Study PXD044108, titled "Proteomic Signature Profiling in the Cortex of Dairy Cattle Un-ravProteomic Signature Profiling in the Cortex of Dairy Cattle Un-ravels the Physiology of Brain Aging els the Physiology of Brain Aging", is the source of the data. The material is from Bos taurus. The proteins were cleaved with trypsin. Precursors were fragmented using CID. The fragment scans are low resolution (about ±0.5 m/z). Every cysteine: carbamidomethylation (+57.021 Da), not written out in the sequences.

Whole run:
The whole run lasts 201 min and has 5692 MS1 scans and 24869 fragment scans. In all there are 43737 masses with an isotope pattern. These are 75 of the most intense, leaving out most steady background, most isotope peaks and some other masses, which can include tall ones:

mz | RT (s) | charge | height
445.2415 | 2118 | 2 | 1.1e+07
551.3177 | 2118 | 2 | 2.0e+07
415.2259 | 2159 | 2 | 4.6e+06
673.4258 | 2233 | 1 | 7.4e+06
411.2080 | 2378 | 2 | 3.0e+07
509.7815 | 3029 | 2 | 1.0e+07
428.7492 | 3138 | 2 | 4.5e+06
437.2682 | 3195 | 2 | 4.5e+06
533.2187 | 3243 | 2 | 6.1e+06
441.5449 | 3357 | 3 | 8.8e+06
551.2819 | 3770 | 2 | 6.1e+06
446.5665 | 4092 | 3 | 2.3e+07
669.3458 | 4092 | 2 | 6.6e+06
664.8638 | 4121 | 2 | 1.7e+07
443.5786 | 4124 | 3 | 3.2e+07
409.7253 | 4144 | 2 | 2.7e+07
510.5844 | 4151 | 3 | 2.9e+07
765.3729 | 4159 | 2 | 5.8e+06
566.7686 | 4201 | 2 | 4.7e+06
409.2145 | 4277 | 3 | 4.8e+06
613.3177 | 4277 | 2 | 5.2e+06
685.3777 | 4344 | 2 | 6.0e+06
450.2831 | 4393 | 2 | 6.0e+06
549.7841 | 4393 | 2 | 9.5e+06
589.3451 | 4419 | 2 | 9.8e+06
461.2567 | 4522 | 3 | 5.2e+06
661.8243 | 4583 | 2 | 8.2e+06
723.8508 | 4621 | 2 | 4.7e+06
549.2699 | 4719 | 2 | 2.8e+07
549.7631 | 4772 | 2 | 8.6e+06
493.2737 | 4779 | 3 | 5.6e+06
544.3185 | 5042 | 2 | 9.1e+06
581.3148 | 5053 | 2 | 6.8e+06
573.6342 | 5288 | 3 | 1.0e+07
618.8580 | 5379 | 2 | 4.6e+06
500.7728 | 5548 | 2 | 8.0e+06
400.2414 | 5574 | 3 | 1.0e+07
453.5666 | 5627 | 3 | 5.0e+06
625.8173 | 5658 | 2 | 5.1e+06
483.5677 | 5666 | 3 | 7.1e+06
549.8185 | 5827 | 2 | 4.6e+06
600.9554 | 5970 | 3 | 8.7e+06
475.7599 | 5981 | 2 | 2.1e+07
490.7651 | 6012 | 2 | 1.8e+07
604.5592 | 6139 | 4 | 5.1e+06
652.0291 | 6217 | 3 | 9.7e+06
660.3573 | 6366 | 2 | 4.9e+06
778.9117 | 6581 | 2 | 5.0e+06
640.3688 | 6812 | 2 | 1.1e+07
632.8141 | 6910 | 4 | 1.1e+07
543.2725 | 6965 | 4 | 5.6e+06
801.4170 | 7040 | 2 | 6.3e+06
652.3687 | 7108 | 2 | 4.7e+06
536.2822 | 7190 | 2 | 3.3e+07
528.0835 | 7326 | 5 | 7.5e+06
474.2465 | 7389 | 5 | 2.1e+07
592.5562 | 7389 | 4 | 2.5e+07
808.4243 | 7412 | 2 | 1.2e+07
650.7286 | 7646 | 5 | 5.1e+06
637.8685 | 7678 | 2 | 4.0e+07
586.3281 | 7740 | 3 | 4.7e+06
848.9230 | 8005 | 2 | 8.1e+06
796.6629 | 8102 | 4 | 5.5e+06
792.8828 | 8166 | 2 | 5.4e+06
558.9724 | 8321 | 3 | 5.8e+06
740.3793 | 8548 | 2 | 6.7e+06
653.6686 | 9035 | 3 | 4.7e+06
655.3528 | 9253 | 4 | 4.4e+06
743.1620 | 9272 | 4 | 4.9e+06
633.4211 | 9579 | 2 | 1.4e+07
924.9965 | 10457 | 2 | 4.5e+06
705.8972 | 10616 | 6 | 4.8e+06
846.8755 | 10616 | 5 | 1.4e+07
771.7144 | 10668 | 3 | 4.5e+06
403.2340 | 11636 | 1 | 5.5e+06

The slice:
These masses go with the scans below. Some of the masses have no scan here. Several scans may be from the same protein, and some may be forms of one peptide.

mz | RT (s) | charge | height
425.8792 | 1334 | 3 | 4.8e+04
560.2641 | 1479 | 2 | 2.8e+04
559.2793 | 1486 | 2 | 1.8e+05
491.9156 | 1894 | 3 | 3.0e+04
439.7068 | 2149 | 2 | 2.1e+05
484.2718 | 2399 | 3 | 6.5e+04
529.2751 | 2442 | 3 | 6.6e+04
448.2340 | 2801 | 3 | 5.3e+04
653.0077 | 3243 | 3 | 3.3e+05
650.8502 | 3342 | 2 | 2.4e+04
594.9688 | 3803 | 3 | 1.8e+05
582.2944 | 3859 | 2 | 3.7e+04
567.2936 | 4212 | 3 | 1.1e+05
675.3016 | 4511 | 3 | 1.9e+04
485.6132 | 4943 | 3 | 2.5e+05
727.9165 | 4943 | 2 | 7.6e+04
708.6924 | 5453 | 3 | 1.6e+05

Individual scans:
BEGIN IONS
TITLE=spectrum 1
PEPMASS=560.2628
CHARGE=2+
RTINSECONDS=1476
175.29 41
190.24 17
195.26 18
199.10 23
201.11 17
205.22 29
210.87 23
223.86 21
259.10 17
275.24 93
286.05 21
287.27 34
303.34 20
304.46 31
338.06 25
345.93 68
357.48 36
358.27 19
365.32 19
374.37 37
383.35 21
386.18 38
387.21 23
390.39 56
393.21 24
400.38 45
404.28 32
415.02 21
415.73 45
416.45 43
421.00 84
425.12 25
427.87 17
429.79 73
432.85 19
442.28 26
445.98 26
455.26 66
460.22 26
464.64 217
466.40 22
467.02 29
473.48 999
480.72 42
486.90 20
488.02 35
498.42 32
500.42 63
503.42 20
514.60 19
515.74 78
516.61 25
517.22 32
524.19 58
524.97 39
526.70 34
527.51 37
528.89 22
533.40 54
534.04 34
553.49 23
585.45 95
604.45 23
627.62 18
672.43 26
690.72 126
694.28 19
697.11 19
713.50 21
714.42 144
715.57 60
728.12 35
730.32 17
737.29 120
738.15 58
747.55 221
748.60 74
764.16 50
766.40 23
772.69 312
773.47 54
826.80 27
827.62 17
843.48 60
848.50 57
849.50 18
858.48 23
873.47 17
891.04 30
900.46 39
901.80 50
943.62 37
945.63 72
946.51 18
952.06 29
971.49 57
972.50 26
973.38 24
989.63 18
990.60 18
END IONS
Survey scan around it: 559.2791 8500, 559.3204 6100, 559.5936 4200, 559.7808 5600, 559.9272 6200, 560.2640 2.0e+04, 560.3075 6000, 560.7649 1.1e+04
Interpreted peaks: 275.24 (b6-H2O++); 390.39 (y3); 464.64 (y8-H2O++ or b9-H2O++); 473.48 (y8++ or b9++); 553.49 (y4); 672.43 (y5-H2O); 690.72 (y5); 747.55 (y6); 748.60 (y6 13C); 848.50 (y7); 849.50 (y7 13C)
Peptide: SSPTGHYSQR
Chance of being right: 99%
Lower-ranked matches: -
Source protein: OCIA domain-containing protein 1 (Ociad1, Q5E948)

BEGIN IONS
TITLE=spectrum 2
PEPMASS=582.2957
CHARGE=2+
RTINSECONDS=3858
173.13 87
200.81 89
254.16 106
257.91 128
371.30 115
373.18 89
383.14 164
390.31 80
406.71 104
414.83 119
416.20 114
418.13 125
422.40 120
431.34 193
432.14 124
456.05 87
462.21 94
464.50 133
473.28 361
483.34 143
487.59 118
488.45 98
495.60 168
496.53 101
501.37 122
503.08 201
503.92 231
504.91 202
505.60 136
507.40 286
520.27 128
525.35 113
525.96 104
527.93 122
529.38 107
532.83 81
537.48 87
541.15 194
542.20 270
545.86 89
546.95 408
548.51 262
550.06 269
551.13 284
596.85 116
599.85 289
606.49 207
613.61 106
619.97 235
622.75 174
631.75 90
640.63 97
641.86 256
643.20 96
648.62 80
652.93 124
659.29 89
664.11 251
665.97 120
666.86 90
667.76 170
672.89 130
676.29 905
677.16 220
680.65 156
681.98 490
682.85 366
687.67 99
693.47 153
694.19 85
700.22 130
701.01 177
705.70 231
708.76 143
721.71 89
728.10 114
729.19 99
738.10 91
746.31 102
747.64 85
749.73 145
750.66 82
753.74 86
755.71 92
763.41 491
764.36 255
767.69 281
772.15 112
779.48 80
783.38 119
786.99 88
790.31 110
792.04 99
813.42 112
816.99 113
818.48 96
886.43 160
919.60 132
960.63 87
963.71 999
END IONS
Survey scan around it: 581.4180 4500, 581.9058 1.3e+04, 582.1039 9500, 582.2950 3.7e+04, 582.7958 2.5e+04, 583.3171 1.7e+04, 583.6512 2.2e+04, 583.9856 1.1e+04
Interpreted peaks: 173.13 (a2); 418.13 (y4); 473.28 (y9-H2O++); 546.95 (y5); 676.29 (y6); 677.16 (y6 13C); 746.31 (b7 or y7-NH3); 763.41 (y7); 764.36 (y7 13C); 963.71 (y9)
Peptide: SLSLSEESPSK
Chance of being right: 98%
Lower-ranked matches: -
Source protein: Microtubule associated protein 1A (MAP1A, A0A3Q1M9Z4)

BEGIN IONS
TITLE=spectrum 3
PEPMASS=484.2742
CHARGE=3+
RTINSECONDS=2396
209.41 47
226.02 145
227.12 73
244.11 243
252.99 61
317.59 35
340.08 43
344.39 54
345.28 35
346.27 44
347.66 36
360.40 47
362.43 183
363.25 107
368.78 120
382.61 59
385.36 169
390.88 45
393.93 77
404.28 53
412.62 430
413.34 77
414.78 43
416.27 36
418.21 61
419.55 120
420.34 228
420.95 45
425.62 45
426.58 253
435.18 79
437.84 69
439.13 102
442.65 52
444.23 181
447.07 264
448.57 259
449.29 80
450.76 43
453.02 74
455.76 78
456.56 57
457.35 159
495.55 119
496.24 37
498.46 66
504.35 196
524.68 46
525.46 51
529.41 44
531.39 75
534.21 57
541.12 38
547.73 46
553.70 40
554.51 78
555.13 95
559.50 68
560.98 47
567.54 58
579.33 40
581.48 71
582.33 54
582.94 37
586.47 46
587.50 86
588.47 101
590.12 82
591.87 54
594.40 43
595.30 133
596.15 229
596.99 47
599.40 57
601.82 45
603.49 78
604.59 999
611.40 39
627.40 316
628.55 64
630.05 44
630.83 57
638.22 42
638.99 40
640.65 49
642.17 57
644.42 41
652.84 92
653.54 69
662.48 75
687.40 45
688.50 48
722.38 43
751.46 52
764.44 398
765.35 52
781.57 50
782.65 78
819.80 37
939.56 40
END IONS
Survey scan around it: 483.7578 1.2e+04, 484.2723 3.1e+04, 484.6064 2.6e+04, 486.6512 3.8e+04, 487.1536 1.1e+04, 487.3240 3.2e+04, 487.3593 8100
Interpreted peaks: 244.11 (y2); 385.36 (b3); 412.62 (y7++); 444.23 (y4); 447.07 (b7++); 495.55 (b8-H2O++); 498.46 (b4); 504.35 (b8++); 555.13 (b9++); 595.30 (b10-H2O++); 604.59 (b10++); 627.40 (b5); 628.55 (b5 13C); 652.84 (b11++); 687.40 (y6); 764.44 (b6); 765.35 (b6 13C)
Peptide: IRDLEHKDTVPK
Chance of being right: 99%
Lower-ranked matches: -
Source protein: Microtubule associated protein 1A (MAP1A, A0A3Q1M9Z4)

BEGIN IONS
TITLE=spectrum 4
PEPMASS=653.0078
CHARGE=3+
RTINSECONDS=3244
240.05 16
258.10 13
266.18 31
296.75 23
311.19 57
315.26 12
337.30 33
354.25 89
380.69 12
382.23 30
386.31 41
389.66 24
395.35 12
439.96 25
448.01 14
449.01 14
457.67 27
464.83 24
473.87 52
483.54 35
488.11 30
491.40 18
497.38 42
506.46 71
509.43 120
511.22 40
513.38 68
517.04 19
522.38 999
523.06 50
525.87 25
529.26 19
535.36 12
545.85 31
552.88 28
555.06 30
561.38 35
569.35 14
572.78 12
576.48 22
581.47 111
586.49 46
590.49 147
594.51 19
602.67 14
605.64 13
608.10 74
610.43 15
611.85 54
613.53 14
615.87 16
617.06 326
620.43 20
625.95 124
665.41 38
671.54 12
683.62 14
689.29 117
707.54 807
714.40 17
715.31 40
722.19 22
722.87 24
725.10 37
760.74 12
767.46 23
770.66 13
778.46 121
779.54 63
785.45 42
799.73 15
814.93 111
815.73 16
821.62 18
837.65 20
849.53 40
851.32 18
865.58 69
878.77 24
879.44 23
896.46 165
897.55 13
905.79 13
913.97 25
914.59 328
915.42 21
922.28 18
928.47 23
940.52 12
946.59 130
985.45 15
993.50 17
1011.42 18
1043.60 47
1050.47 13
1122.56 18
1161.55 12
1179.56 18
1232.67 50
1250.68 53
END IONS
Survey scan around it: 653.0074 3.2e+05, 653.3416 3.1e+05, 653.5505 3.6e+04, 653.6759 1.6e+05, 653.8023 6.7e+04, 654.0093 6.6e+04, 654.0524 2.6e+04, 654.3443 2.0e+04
Interpreted peaks: 311.19 (b3-H2O); 354.25 (y7++); 382.23 (b4-H2O); 473.87 (y10++); 506.46 (b9++); 509.43 (y5); 522.38 (y11++); 555.06 (b10++); 581.47 (b11-H2O++); 590.49 (b11++); 617.06 (b12-H2O++); 625.95 (b12++); 707.54 (y7); 725.10 (b14++); 767.46 (b7-H2O); 778.46 (y8); 785.45 (b7); 814.93 (y16++); 849.53 (y9); 896.46 (b8-H2O); 897.55 (b8-H2O 13C); 914.59 (y18++ or b8); 946.59 (y10); 1043.60 (y11); 1232.67 (b12-H2O); 1250.68 (b12)
Peptide: EAQAEKQEPPAAPTPPPAK
Chance of being right: 99%
Lower-ranked matches: -
Source protein: Cell cycle exit and neuronal differentiation 1 (CEND1, Q08DC9)

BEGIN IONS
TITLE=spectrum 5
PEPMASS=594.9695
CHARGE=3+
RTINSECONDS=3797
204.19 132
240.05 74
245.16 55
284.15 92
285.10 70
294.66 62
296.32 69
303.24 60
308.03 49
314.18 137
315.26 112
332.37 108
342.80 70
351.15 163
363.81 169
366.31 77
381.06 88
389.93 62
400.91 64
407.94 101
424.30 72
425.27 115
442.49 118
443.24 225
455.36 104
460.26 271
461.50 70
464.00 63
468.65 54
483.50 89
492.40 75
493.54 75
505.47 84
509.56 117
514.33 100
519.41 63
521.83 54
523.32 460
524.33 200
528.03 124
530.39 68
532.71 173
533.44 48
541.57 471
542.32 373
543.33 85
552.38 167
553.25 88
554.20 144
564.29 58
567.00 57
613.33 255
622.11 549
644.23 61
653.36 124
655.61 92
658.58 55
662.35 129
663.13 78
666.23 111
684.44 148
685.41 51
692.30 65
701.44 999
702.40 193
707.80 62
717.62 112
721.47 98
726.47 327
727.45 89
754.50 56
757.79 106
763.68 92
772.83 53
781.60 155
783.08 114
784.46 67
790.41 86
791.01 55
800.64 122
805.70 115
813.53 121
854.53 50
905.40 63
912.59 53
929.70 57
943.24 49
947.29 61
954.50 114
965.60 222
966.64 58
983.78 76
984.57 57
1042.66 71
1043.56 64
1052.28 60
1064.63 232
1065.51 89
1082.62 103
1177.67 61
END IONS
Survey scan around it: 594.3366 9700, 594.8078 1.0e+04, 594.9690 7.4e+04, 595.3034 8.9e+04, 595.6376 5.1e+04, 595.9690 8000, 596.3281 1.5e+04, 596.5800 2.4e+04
Interpreted peaks: 204.19 (y2); 314.18 (y3-H2O); 332.37 (y3); 443.24 (y4-NH3); 460.26 (y4); 483.50 (b9-H2O++); 492.40 (b9++); 541.57 (b10++ or b5); 622.11 (y11++); 662.35 (b12++); 684.44 (y6-NH3); 685.41 (y6-NH3 13C); 701.44 (y6); 702.40 (y6 13C); 717.62 (b13-H2O++); 721.47 (b7-H2O); 726.47 (b13++); 763.68 (y14++); 781.60 (b14-H2O++); 790.41 (b14++); 800.64 (y7); 854.53 (b8); 929.70 (y8); 1082.62 (b10)
Peptide: EKGPEPTDEVLQQQGK
Chance of being right: 99%
Lower-ranked matches: -
Source protein: Microtubule associated protein 1A (MAP1A, A0A3Q1M9Z4)

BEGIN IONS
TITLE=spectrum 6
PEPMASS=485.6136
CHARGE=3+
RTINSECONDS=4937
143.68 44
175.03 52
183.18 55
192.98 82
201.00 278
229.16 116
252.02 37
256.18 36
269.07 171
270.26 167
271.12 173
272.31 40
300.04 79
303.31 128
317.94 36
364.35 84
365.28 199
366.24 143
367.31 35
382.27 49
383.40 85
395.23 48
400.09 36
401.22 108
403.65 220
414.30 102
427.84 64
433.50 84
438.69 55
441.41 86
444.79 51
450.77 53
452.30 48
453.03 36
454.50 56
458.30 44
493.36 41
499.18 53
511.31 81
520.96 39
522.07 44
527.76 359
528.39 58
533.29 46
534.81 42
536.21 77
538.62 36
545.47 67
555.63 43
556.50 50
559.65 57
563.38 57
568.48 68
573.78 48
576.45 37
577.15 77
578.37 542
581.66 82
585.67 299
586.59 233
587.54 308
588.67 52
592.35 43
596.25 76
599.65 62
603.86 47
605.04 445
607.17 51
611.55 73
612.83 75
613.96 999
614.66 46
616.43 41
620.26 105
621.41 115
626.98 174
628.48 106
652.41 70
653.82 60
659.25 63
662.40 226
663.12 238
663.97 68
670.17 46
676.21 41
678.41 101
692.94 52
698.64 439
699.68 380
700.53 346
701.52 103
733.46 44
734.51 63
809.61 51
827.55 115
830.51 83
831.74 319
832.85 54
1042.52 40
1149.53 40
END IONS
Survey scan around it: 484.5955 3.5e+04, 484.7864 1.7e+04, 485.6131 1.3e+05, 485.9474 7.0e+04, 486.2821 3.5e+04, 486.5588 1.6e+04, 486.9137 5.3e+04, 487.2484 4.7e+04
Interpreted peaks: 201.00 (a2 or b4++); 229.16 (b2); 300.04 (b3); 401.22 (b4); 414.30 (y8++); 433.50 (b10-H2O++); 458.30 (b5); 511.31 (b6-H2O); 527.76 (y11++); 578.37 (y12++); 605.04 (y13-H2O++); 613.96 (y13++); 628.48 (b7); 827.55 (y8)
Peptide: DLATGAVPASLKPSK
Chance of being right: 99%
Lower-ranked matches: -
Source protein: Microtubule associated protein 1A (MAP1A, A0A3Q1M9Z4)

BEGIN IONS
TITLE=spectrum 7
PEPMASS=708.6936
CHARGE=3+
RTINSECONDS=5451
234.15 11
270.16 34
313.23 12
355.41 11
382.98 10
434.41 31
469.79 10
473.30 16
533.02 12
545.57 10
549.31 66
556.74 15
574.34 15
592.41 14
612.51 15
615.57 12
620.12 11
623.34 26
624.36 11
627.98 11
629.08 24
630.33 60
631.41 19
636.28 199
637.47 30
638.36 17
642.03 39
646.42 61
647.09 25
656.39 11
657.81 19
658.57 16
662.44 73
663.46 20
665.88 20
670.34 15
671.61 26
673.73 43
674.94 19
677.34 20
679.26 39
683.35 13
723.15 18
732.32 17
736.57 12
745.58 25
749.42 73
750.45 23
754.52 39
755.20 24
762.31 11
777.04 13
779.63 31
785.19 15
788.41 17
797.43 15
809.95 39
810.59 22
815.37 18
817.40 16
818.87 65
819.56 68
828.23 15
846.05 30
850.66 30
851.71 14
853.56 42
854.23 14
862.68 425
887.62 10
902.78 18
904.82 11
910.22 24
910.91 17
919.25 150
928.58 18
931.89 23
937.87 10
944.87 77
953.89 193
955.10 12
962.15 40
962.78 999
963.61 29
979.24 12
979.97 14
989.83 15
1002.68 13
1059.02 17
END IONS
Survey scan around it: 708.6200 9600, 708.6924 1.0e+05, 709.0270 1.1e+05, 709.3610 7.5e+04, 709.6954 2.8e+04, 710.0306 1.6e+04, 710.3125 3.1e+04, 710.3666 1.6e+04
Interpreted peaks: 270.16 (b3-H2O); 434.41 (y4); 549.31 (y5); 636.28 (y18-H2O+++); 646.42 (y12++); 662.44 (y6); 663.46 (y6 13C); 749.42 (y7); 750.45 (y7 13C); 754.52 (y14++); 818.87 (y15++); 846.05 (b16++); 850.66 (y8); 851.71 (y8 13C); 862.68 (y16++); 919.25 (y17++); 953.89 (y18-H2O++ or y18-NH3++); 962.78 (y18++)
Peptide: SLSLSEESPSKETSLDISSK
Chance of being right: 99%
Lower-ranked matches: -
Source protein: Microtubule associated protein 1A (MAP1A, A0A3Q1M9Z4)

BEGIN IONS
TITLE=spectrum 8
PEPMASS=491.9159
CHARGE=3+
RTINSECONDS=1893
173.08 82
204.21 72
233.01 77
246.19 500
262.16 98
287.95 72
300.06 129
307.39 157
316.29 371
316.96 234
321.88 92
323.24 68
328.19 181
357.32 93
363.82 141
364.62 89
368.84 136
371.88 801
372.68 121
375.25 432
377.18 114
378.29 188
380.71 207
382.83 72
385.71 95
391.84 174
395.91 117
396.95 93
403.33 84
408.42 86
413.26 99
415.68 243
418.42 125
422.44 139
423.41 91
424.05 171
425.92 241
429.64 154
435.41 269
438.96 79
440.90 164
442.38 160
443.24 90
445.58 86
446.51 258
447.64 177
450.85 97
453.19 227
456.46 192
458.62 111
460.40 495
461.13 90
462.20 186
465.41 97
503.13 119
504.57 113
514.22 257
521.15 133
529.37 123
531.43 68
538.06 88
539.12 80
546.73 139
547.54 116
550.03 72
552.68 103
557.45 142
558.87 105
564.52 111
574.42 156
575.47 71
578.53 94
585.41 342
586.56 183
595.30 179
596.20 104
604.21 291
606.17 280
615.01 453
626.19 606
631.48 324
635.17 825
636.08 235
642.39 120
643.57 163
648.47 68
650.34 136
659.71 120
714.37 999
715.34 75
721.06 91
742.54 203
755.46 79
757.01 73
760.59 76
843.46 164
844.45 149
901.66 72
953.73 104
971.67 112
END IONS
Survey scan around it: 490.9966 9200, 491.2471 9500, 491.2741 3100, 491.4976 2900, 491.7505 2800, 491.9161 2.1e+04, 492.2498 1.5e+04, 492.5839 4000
Interpreted peaks: 246.19 (y2); 287.95 (y5++); 316.29 (y6++); 375.25 (y3); 380.71 (y7++); 422.44 (b7++); 445.58 (y8++); 450.85 (b8++); 514.22 (b4); 574.42 (y5); 575.47 (y5 13C); 585.41 (b5); 615.01 (b11++); 631.48 (y6); 650.34 (b12++ or y12-H2O++); 659.71 (y12++); 714.37 (b6); 715.34 (b6 13C); 760.59 (y7); 843.46 (b7)
Peptide: REEVAEEGAKEAR
Chance of being right: 99%
Lower-ranked matches: -
Source protein: Microtubule associated protein 1A (MAP1A, A0A3Q1M9Z4)

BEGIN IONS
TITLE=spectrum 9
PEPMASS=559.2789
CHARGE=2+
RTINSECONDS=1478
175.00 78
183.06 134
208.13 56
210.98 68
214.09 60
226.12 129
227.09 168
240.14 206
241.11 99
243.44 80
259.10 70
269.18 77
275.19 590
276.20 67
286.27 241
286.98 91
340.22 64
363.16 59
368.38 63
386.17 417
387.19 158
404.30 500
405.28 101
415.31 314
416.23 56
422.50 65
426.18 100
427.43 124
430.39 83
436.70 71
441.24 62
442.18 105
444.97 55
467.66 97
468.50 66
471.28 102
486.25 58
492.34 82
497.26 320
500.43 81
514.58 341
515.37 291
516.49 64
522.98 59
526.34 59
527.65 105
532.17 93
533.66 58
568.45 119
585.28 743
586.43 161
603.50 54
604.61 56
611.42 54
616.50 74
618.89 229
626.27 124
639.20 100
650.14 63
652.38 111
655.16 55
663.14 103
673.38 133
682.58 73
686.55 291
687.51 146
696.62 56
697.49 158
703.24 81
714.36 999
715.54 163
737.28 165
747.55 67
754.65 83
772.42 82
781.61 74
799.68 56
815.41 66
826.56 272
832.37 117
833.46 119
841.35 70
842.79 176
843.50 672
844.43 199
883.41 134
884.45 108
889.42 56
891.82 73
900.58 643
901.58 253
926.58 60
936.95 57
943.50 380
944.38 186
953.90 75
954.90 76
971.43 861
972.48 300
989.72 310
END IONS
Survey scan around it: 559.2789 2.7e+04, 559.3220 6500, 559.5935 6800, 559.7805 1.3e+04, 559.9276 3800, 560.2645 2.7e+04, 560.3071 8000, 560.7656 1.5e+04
Compared with scan 8, the neutral mass is about 356.18 Da lighter. Recurring here: scan 8's b4, b5, b6 and b7. Shifted by that mass: that scan's y6 to 275.19 (y3 here), y7 to 404.30 (y4 here).
Interpreted peaks: 269.18 (b2-NH3); 275.19 (y3); 286.27 (b2); 404.30 (y4); 405.28 (y4 13C); 415.31 (b3); 416.23 (b3 13C); 497.26 (b4-NH3); 514.58 (b4); 568.45 (b5-NH3); 585.28 (b5); 586.43 (b5 13C); 697.49 (b6-NH3); 714.36 (b6); 715.54 (b6 13C); 832.37 (y8); 843.50 (b7); 844.43 (b7 13C); 883.41 (b8-NH3); 900.58 (b8); 901.58 (b8 13C); 971.43 (b9); 972.48 (b9 13C)
Peptide: REEVAEEGAK
Chance of being right: 99%
Lower-ranked matches: -
Source protein: Microtubule associated protein 1A (MAP1A, A0A3Q1M9Z4)

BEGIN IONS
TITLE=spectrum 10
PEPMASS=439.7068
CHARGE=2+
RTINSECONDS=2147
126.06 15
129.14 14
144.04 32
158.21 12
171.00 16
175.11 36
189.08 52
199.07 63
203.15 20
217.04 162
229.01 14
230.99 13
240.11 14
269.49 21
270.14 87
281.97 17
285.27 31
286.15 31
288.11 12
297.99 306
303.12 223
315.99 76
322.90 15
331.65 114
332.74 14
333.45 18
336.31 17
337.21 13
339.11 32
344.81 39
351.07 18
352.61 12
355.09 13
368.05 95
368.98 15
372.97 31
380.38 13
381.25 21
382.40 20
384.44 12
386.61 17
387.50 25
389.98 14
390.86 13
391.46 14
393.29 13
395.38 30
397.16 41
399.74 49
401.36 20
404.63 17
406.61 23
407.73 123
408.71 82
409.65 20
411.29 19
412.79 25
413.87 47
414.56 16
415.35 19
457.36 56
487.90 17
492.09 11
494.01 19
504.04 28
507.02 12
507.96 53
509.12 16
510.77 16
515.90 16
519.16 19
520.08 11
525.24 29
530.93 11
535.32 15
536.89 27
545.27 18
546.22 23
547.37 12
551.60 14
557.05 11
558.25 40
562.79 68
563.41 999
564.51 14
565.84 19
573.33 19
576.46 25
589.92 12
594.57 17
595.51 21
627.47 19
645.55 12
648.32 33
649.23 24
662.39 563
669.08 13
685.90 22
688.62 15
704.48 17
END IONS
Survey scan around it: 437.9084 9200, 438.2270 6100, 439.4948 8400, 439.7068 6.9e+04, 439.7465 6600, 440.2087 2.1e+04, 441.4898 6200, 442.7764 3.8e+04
Interpreted peaks: 175.11 (y1); 189.08 (a2); 199.07 (b2-H2O); 217.04 (b2); 297.99 (b3-H2O); 303.12 (y2); 315.99 (b3); 331.65 (y5++); 546.22 (y4-NH3); 558.25 (b5-H2O); 563.41 (y4); 564.51 (y4 13C); 662.39 (y5)
Peptide: DTVMEQR
Chance of being right: 98%
Lower-ranked matches: -
Source protein: Microtubule associated protein 1A (MAP1A, A0A3Q1M9Z4)

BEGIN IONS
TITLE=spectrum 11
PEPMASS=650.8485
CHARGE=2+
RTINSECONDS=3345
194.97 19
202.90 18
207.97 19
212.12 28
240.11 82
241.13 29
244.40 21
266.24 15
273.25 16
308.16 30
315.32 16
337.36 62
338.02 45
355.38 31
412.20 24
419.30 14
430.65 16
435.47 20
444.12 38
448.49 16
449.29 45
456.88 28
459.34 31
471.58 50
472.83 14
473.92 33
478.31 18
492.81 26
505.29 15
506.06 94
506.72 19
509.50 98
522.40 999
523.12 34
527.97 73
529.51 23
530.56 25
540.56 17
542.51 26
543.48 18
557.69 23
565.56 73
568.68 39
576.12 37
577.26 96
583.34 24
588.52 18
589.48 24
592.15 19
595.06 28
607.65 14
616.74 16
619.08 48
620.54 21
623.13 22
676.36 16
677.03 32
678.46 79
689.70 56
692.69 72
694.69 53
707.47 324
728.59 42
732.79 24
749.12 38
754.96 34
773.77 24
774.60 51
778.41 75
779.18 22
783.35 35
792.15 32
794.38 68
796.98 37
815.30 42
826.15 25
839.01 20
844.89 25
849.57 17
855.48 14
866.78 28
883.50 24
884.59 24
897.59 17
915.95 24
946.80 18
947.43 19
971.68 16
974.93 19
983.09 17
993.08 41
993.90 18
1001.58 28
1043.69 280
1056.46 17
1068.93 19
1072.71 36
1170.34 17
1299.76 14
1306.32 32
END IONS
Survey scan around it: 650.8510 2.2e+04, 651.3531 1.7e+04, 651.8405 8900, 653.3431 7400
Relative to scan 4, the neutral mass is about 656.32 Da lighter. Recurring here: scan 4's y5, y7, y8, y11 and y11++.
Interpreted peaks: 240.11 (b2-H2O); 337.36 (b3-H2O); 355.38 (b3); 412.20 (y4); 506.06 (b5-NH3); 509.50 (y5); 522.40 (y11++); 577.26 (b6-NH3); 707.47 (y7); 778.41 (y8); 1043.69 (y11)
Peptide: QEPPAAPTPPPAK
Chance of being right: 99%
Lower-ranked matches: -
Source protein: Cell cycle exit and neuronal differentiation 1 (CEND1, Q08DC9)

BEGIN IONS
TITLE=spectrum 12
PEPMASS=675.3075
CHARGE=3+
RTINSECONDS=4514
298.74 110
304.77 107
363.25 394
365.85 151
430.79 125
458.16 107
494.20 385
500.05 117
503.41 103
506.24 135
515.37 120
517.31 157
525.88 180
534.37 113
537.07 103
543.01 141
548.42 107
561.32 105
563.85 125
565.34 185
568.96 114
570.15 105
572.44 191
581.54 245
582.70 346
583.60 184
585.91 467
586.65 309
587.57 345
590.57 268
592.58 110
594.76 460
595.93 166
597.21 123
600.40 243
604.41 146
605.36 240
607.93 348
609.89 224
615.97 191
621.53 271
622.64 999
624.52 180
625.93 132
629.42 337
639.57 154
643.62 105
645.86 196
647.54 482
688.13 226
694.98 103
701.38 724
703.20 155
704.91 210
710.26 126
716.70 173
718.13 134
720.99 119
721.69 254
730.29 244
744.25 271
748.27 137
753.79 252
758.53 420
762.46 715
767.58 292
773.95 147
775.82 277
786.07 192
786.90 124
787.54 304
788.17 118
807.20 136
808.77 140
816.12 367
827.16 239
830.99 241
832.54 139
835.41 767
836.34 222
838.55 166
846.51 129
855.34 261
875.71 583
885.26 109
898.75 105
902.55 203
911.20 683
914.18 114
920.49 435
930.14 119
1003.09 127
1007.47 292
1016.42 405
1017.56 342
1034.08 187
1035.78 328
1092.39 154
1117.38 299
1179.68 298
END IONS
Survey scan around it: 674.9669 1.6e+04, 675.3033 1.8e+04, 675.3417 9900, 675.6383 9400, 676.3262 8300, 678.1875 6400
Interpreted peaks: 363.25 (y3); 494.20 (y4); 568.96 (y10++); 585.91 (b11-H2O++); 594.76 (b11++); 629.42 (b6); 701.38 (b13++); 758.53 (b7); 762.46 (y13++); 827.16 (y14++); 830.99 (b15++); 835.41 (y7); 836.34 (y7 13C); 855.34 (y15++); 1007.47 (y9); 1016.42 (b9); 1117.38 (b10)
Peptide: ALEGEEEEETANVQMSEK via the M+1 peak
Chance of being right: 99%
Lower-ranked matches: -
Source protein: Microtubule associated protein 1A (MAP1A, A0A3Q1M9Z4)

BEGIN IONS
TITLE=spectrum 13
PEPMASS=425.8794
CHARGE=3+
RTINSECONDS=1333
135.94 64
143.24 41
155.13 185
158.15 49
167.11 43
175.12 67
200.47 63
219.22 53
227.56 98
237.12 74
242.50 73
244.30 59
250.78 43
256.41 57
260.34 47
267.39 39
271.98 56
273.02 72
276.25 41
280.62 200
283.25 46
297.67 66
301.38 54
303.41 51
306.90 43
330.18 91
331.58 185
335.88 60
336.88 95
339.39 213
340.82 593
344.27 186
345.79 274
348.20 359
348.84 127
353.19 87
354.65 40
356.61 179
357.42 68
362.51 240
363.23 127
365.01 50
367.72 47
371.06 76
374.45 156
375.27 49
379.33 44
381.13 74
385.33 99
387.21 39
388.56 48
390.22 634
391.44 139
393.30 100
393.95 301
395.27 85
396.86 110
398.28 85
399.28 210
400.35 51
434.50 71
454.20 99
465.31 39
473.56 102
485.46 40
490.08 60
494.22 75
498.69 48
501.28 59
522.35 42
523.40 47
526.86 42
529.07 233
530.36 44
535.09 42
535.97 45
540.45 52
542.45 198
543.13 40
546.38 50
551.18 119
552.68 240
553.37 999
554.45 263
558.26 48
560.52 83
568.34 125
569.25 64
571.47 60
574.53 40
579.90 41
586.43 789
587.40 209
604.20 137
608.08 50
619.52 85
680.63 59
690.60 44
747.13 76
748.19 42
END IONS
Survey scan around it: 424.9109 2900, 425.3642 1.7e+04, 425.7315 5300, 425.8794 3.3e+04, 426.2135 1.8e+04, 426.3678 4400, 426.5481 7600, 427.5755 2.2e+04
Interpreted peaks: 175.12 (y1); 244.30 (b2); 345.79 (y5++); 362.51 (b7++); 374.45 (y6++); 390.22 (y3); 473.56 (y8++); 542.45 (b10-H2O++); 553.37 (y4); 554.45 (y4 13C); 560.52 (y10++); 586.43 (b6); 587.40 (b6 13C)
Peptide: RSSPTGHYSQR
Chance of being right: 99%
Lower-ranked matches: -
Source protein: OCIA domain-containing protein 1 (Ociad1, Q5E948)

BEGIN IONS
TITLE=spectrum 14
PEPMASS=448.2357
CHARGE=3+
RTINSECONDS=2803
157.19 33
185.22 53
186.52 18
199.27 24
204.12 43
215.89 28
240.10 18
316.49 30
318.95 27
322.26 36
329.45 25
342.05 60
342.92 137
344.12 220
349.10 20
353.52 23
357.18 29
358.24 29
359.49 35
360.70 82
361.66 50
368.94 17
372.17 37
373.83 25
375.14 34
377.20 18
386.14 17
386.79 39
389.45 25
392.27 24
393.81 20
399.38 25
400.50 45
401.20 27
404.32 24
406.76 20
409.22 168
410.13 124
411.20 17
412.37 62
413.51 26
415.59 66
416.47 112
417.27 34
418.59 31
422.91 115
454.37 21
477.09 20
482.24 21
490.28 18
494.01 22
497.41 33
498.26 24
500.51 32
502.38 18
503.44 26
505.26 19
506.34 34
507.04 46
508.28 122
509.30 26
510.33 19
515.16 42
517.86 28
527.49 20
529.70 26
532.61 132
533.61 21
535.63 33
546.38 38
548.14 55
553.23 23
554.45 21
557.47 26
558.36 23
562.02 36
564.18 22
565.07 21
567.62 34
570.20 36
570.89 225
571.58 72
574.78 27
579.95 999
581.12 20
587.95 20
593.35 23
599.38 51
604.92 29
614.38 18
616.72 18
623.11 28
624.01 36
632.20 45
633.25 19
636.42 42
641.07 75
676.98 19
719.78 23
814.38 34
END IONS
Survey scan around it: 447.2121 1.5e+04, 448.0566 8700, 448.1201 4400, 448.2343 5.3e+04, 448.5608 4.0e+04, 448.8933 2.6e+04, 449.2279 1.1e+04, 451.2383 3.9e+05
Interpreted peaks: 185.22 (b2); 204.12 (y2); 344.12 (y9+++ or b6++); 579.95 (y10++); 814.38 (b7)
Peptide: ALEQEDKVPEGK
Chance of being right: 99%
Lower-ranked matches: -
Source protein: Microtubule associated protein 1A (MAP1A, A0A3Q1M9Z4)

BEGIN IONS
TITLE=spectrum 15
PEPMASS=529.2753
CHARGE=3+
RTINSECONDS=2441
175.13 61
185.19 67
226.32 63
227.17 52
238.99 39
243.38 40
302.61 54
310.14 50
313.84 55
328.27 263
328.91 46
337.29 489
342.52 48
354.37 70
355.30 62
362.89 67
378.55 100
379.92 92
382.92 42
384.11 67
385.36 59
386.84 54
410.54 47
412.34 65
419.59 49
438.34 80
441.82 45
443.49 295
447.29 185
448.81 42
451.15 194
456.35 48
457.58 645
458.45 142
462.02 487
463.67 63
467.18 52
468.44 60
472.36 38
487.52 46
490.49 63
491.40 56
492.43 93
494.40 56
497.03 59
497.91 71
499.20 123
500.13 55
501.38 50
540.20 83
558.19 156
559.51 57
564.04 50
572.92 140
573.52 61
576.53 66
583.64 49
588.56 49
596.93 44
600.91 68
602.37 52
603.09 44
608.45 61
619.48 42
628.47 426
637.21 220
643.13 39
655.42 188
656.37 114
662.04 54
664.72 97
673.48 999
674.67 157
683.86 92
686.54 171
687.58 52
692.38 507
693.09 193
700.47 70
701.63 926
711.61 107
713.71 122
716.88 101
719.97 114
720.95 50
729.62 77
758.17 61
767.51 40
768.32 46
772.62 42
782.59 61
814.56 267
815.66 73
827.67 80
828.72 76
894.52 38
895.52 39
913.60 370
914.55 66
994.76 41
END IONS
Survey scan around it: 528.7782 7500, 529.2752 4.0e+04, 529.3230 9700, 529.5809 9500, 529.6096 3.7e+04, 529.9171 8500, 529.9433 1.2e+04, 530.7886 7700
Against scan 14, this peptide measures about 243.12 Da heavier. The peaks in common include scan 14's b2 and b7. Moved by the same mass, divided by the ion's charge: scan 14's y2 to 447.29 (y4 here), y10++ to 701.63 (y12++ here).
Interpreted peaks: 185.19 (b2); 337.29 (y6++); 447.29 (y4); 451.15 (y8++); 457.58 (b8++); 572.92 (y10++); 576.53 (y5); 637.21 (y11++); 655.42 (y6-H2O); 673.48 (y6); 674.67 (y6 13C); 686.54 (b6); 687.58 (b6 13C); 701.63 (y12++); 711.61 (b13-H2O++); 772.62 (y7); 814.56 (b7); 815.66 (b7 13C); 913.60 (b8); 914.55 (b8 13C)
Peptide: ALEQEDKVPEGKDK
Chance of being right: 99%
Lower-ranked matches: -
Source protein: Microtubule associated protein 1A (MAP1A, A0A3Q1M9Z4)

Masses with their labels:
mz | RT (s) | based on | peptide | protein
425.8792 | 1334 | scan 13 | RSSPTGHYSQR | Ociad1
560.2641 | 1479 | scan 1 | SSPTGHYSQR | Ociad1
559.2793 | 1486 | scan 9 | REEVAEEGAK | MAP1A
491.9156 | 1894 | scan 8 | REEVAEEGAKEAR | MAP1A
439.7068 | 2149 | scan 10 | DTVMEQR | MAP1A
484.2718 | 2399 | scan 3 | IRDLEHKDTVPK | MAP1A
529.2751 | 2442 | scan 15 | ALEQEDKVPEGKDK | MAP1A
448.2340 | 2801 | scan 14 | ALEQEDKVPEGK | MAP1A
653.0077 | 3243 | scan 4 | EAQAEKQEPPAAPTPPPAK | CEND1
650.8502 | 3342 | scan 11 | QEPPAAPTPPPAK | CEND1
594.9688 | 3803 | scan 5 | EKGPEPTDEVLQQQGK | MAP1A
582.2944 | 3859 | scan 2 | SLSLSEESPSK | MAP1A
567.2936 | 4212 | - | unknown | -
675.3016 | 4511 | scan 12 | ALEGEEEEETANVQMSEK via the M+1 peak | MAP1A
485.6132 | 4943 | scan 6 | DLATGAVPASLKPSK | MAP1A
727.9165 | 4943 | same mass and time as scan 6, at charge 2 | DLATGAVPASLKPSK | MAP1A
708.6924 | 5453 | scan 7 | SLSLSEESPSKETSLDISSK | MAP1A

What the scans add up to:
- Scans 1 and 13: 2 peptides of OCIA domain-containing protein 1 (Ociad1, Q5E948). These scans cover residues 121-131 of its 247 residues.
- Scans 2, 3, 5, 6, 7, 8, 9, 10, 12, 14 and 15: 11 peptides of Microtubule associated protein 1A (MAP1A, A0A3Q1M9Z4). These scans cover residues 536-550, 575-587, 1167-1184, 1428-1447, 1590-1605, 1611-1617, 1795-1808 and 1814-1825 of its 3122 residues.
- Scans 4 and 11: 2 peptides of Cell cycle exit and neuronal differentiation 1 (CEND1, Q08DC9). These scans cover residues 40-58 of its 146 residues.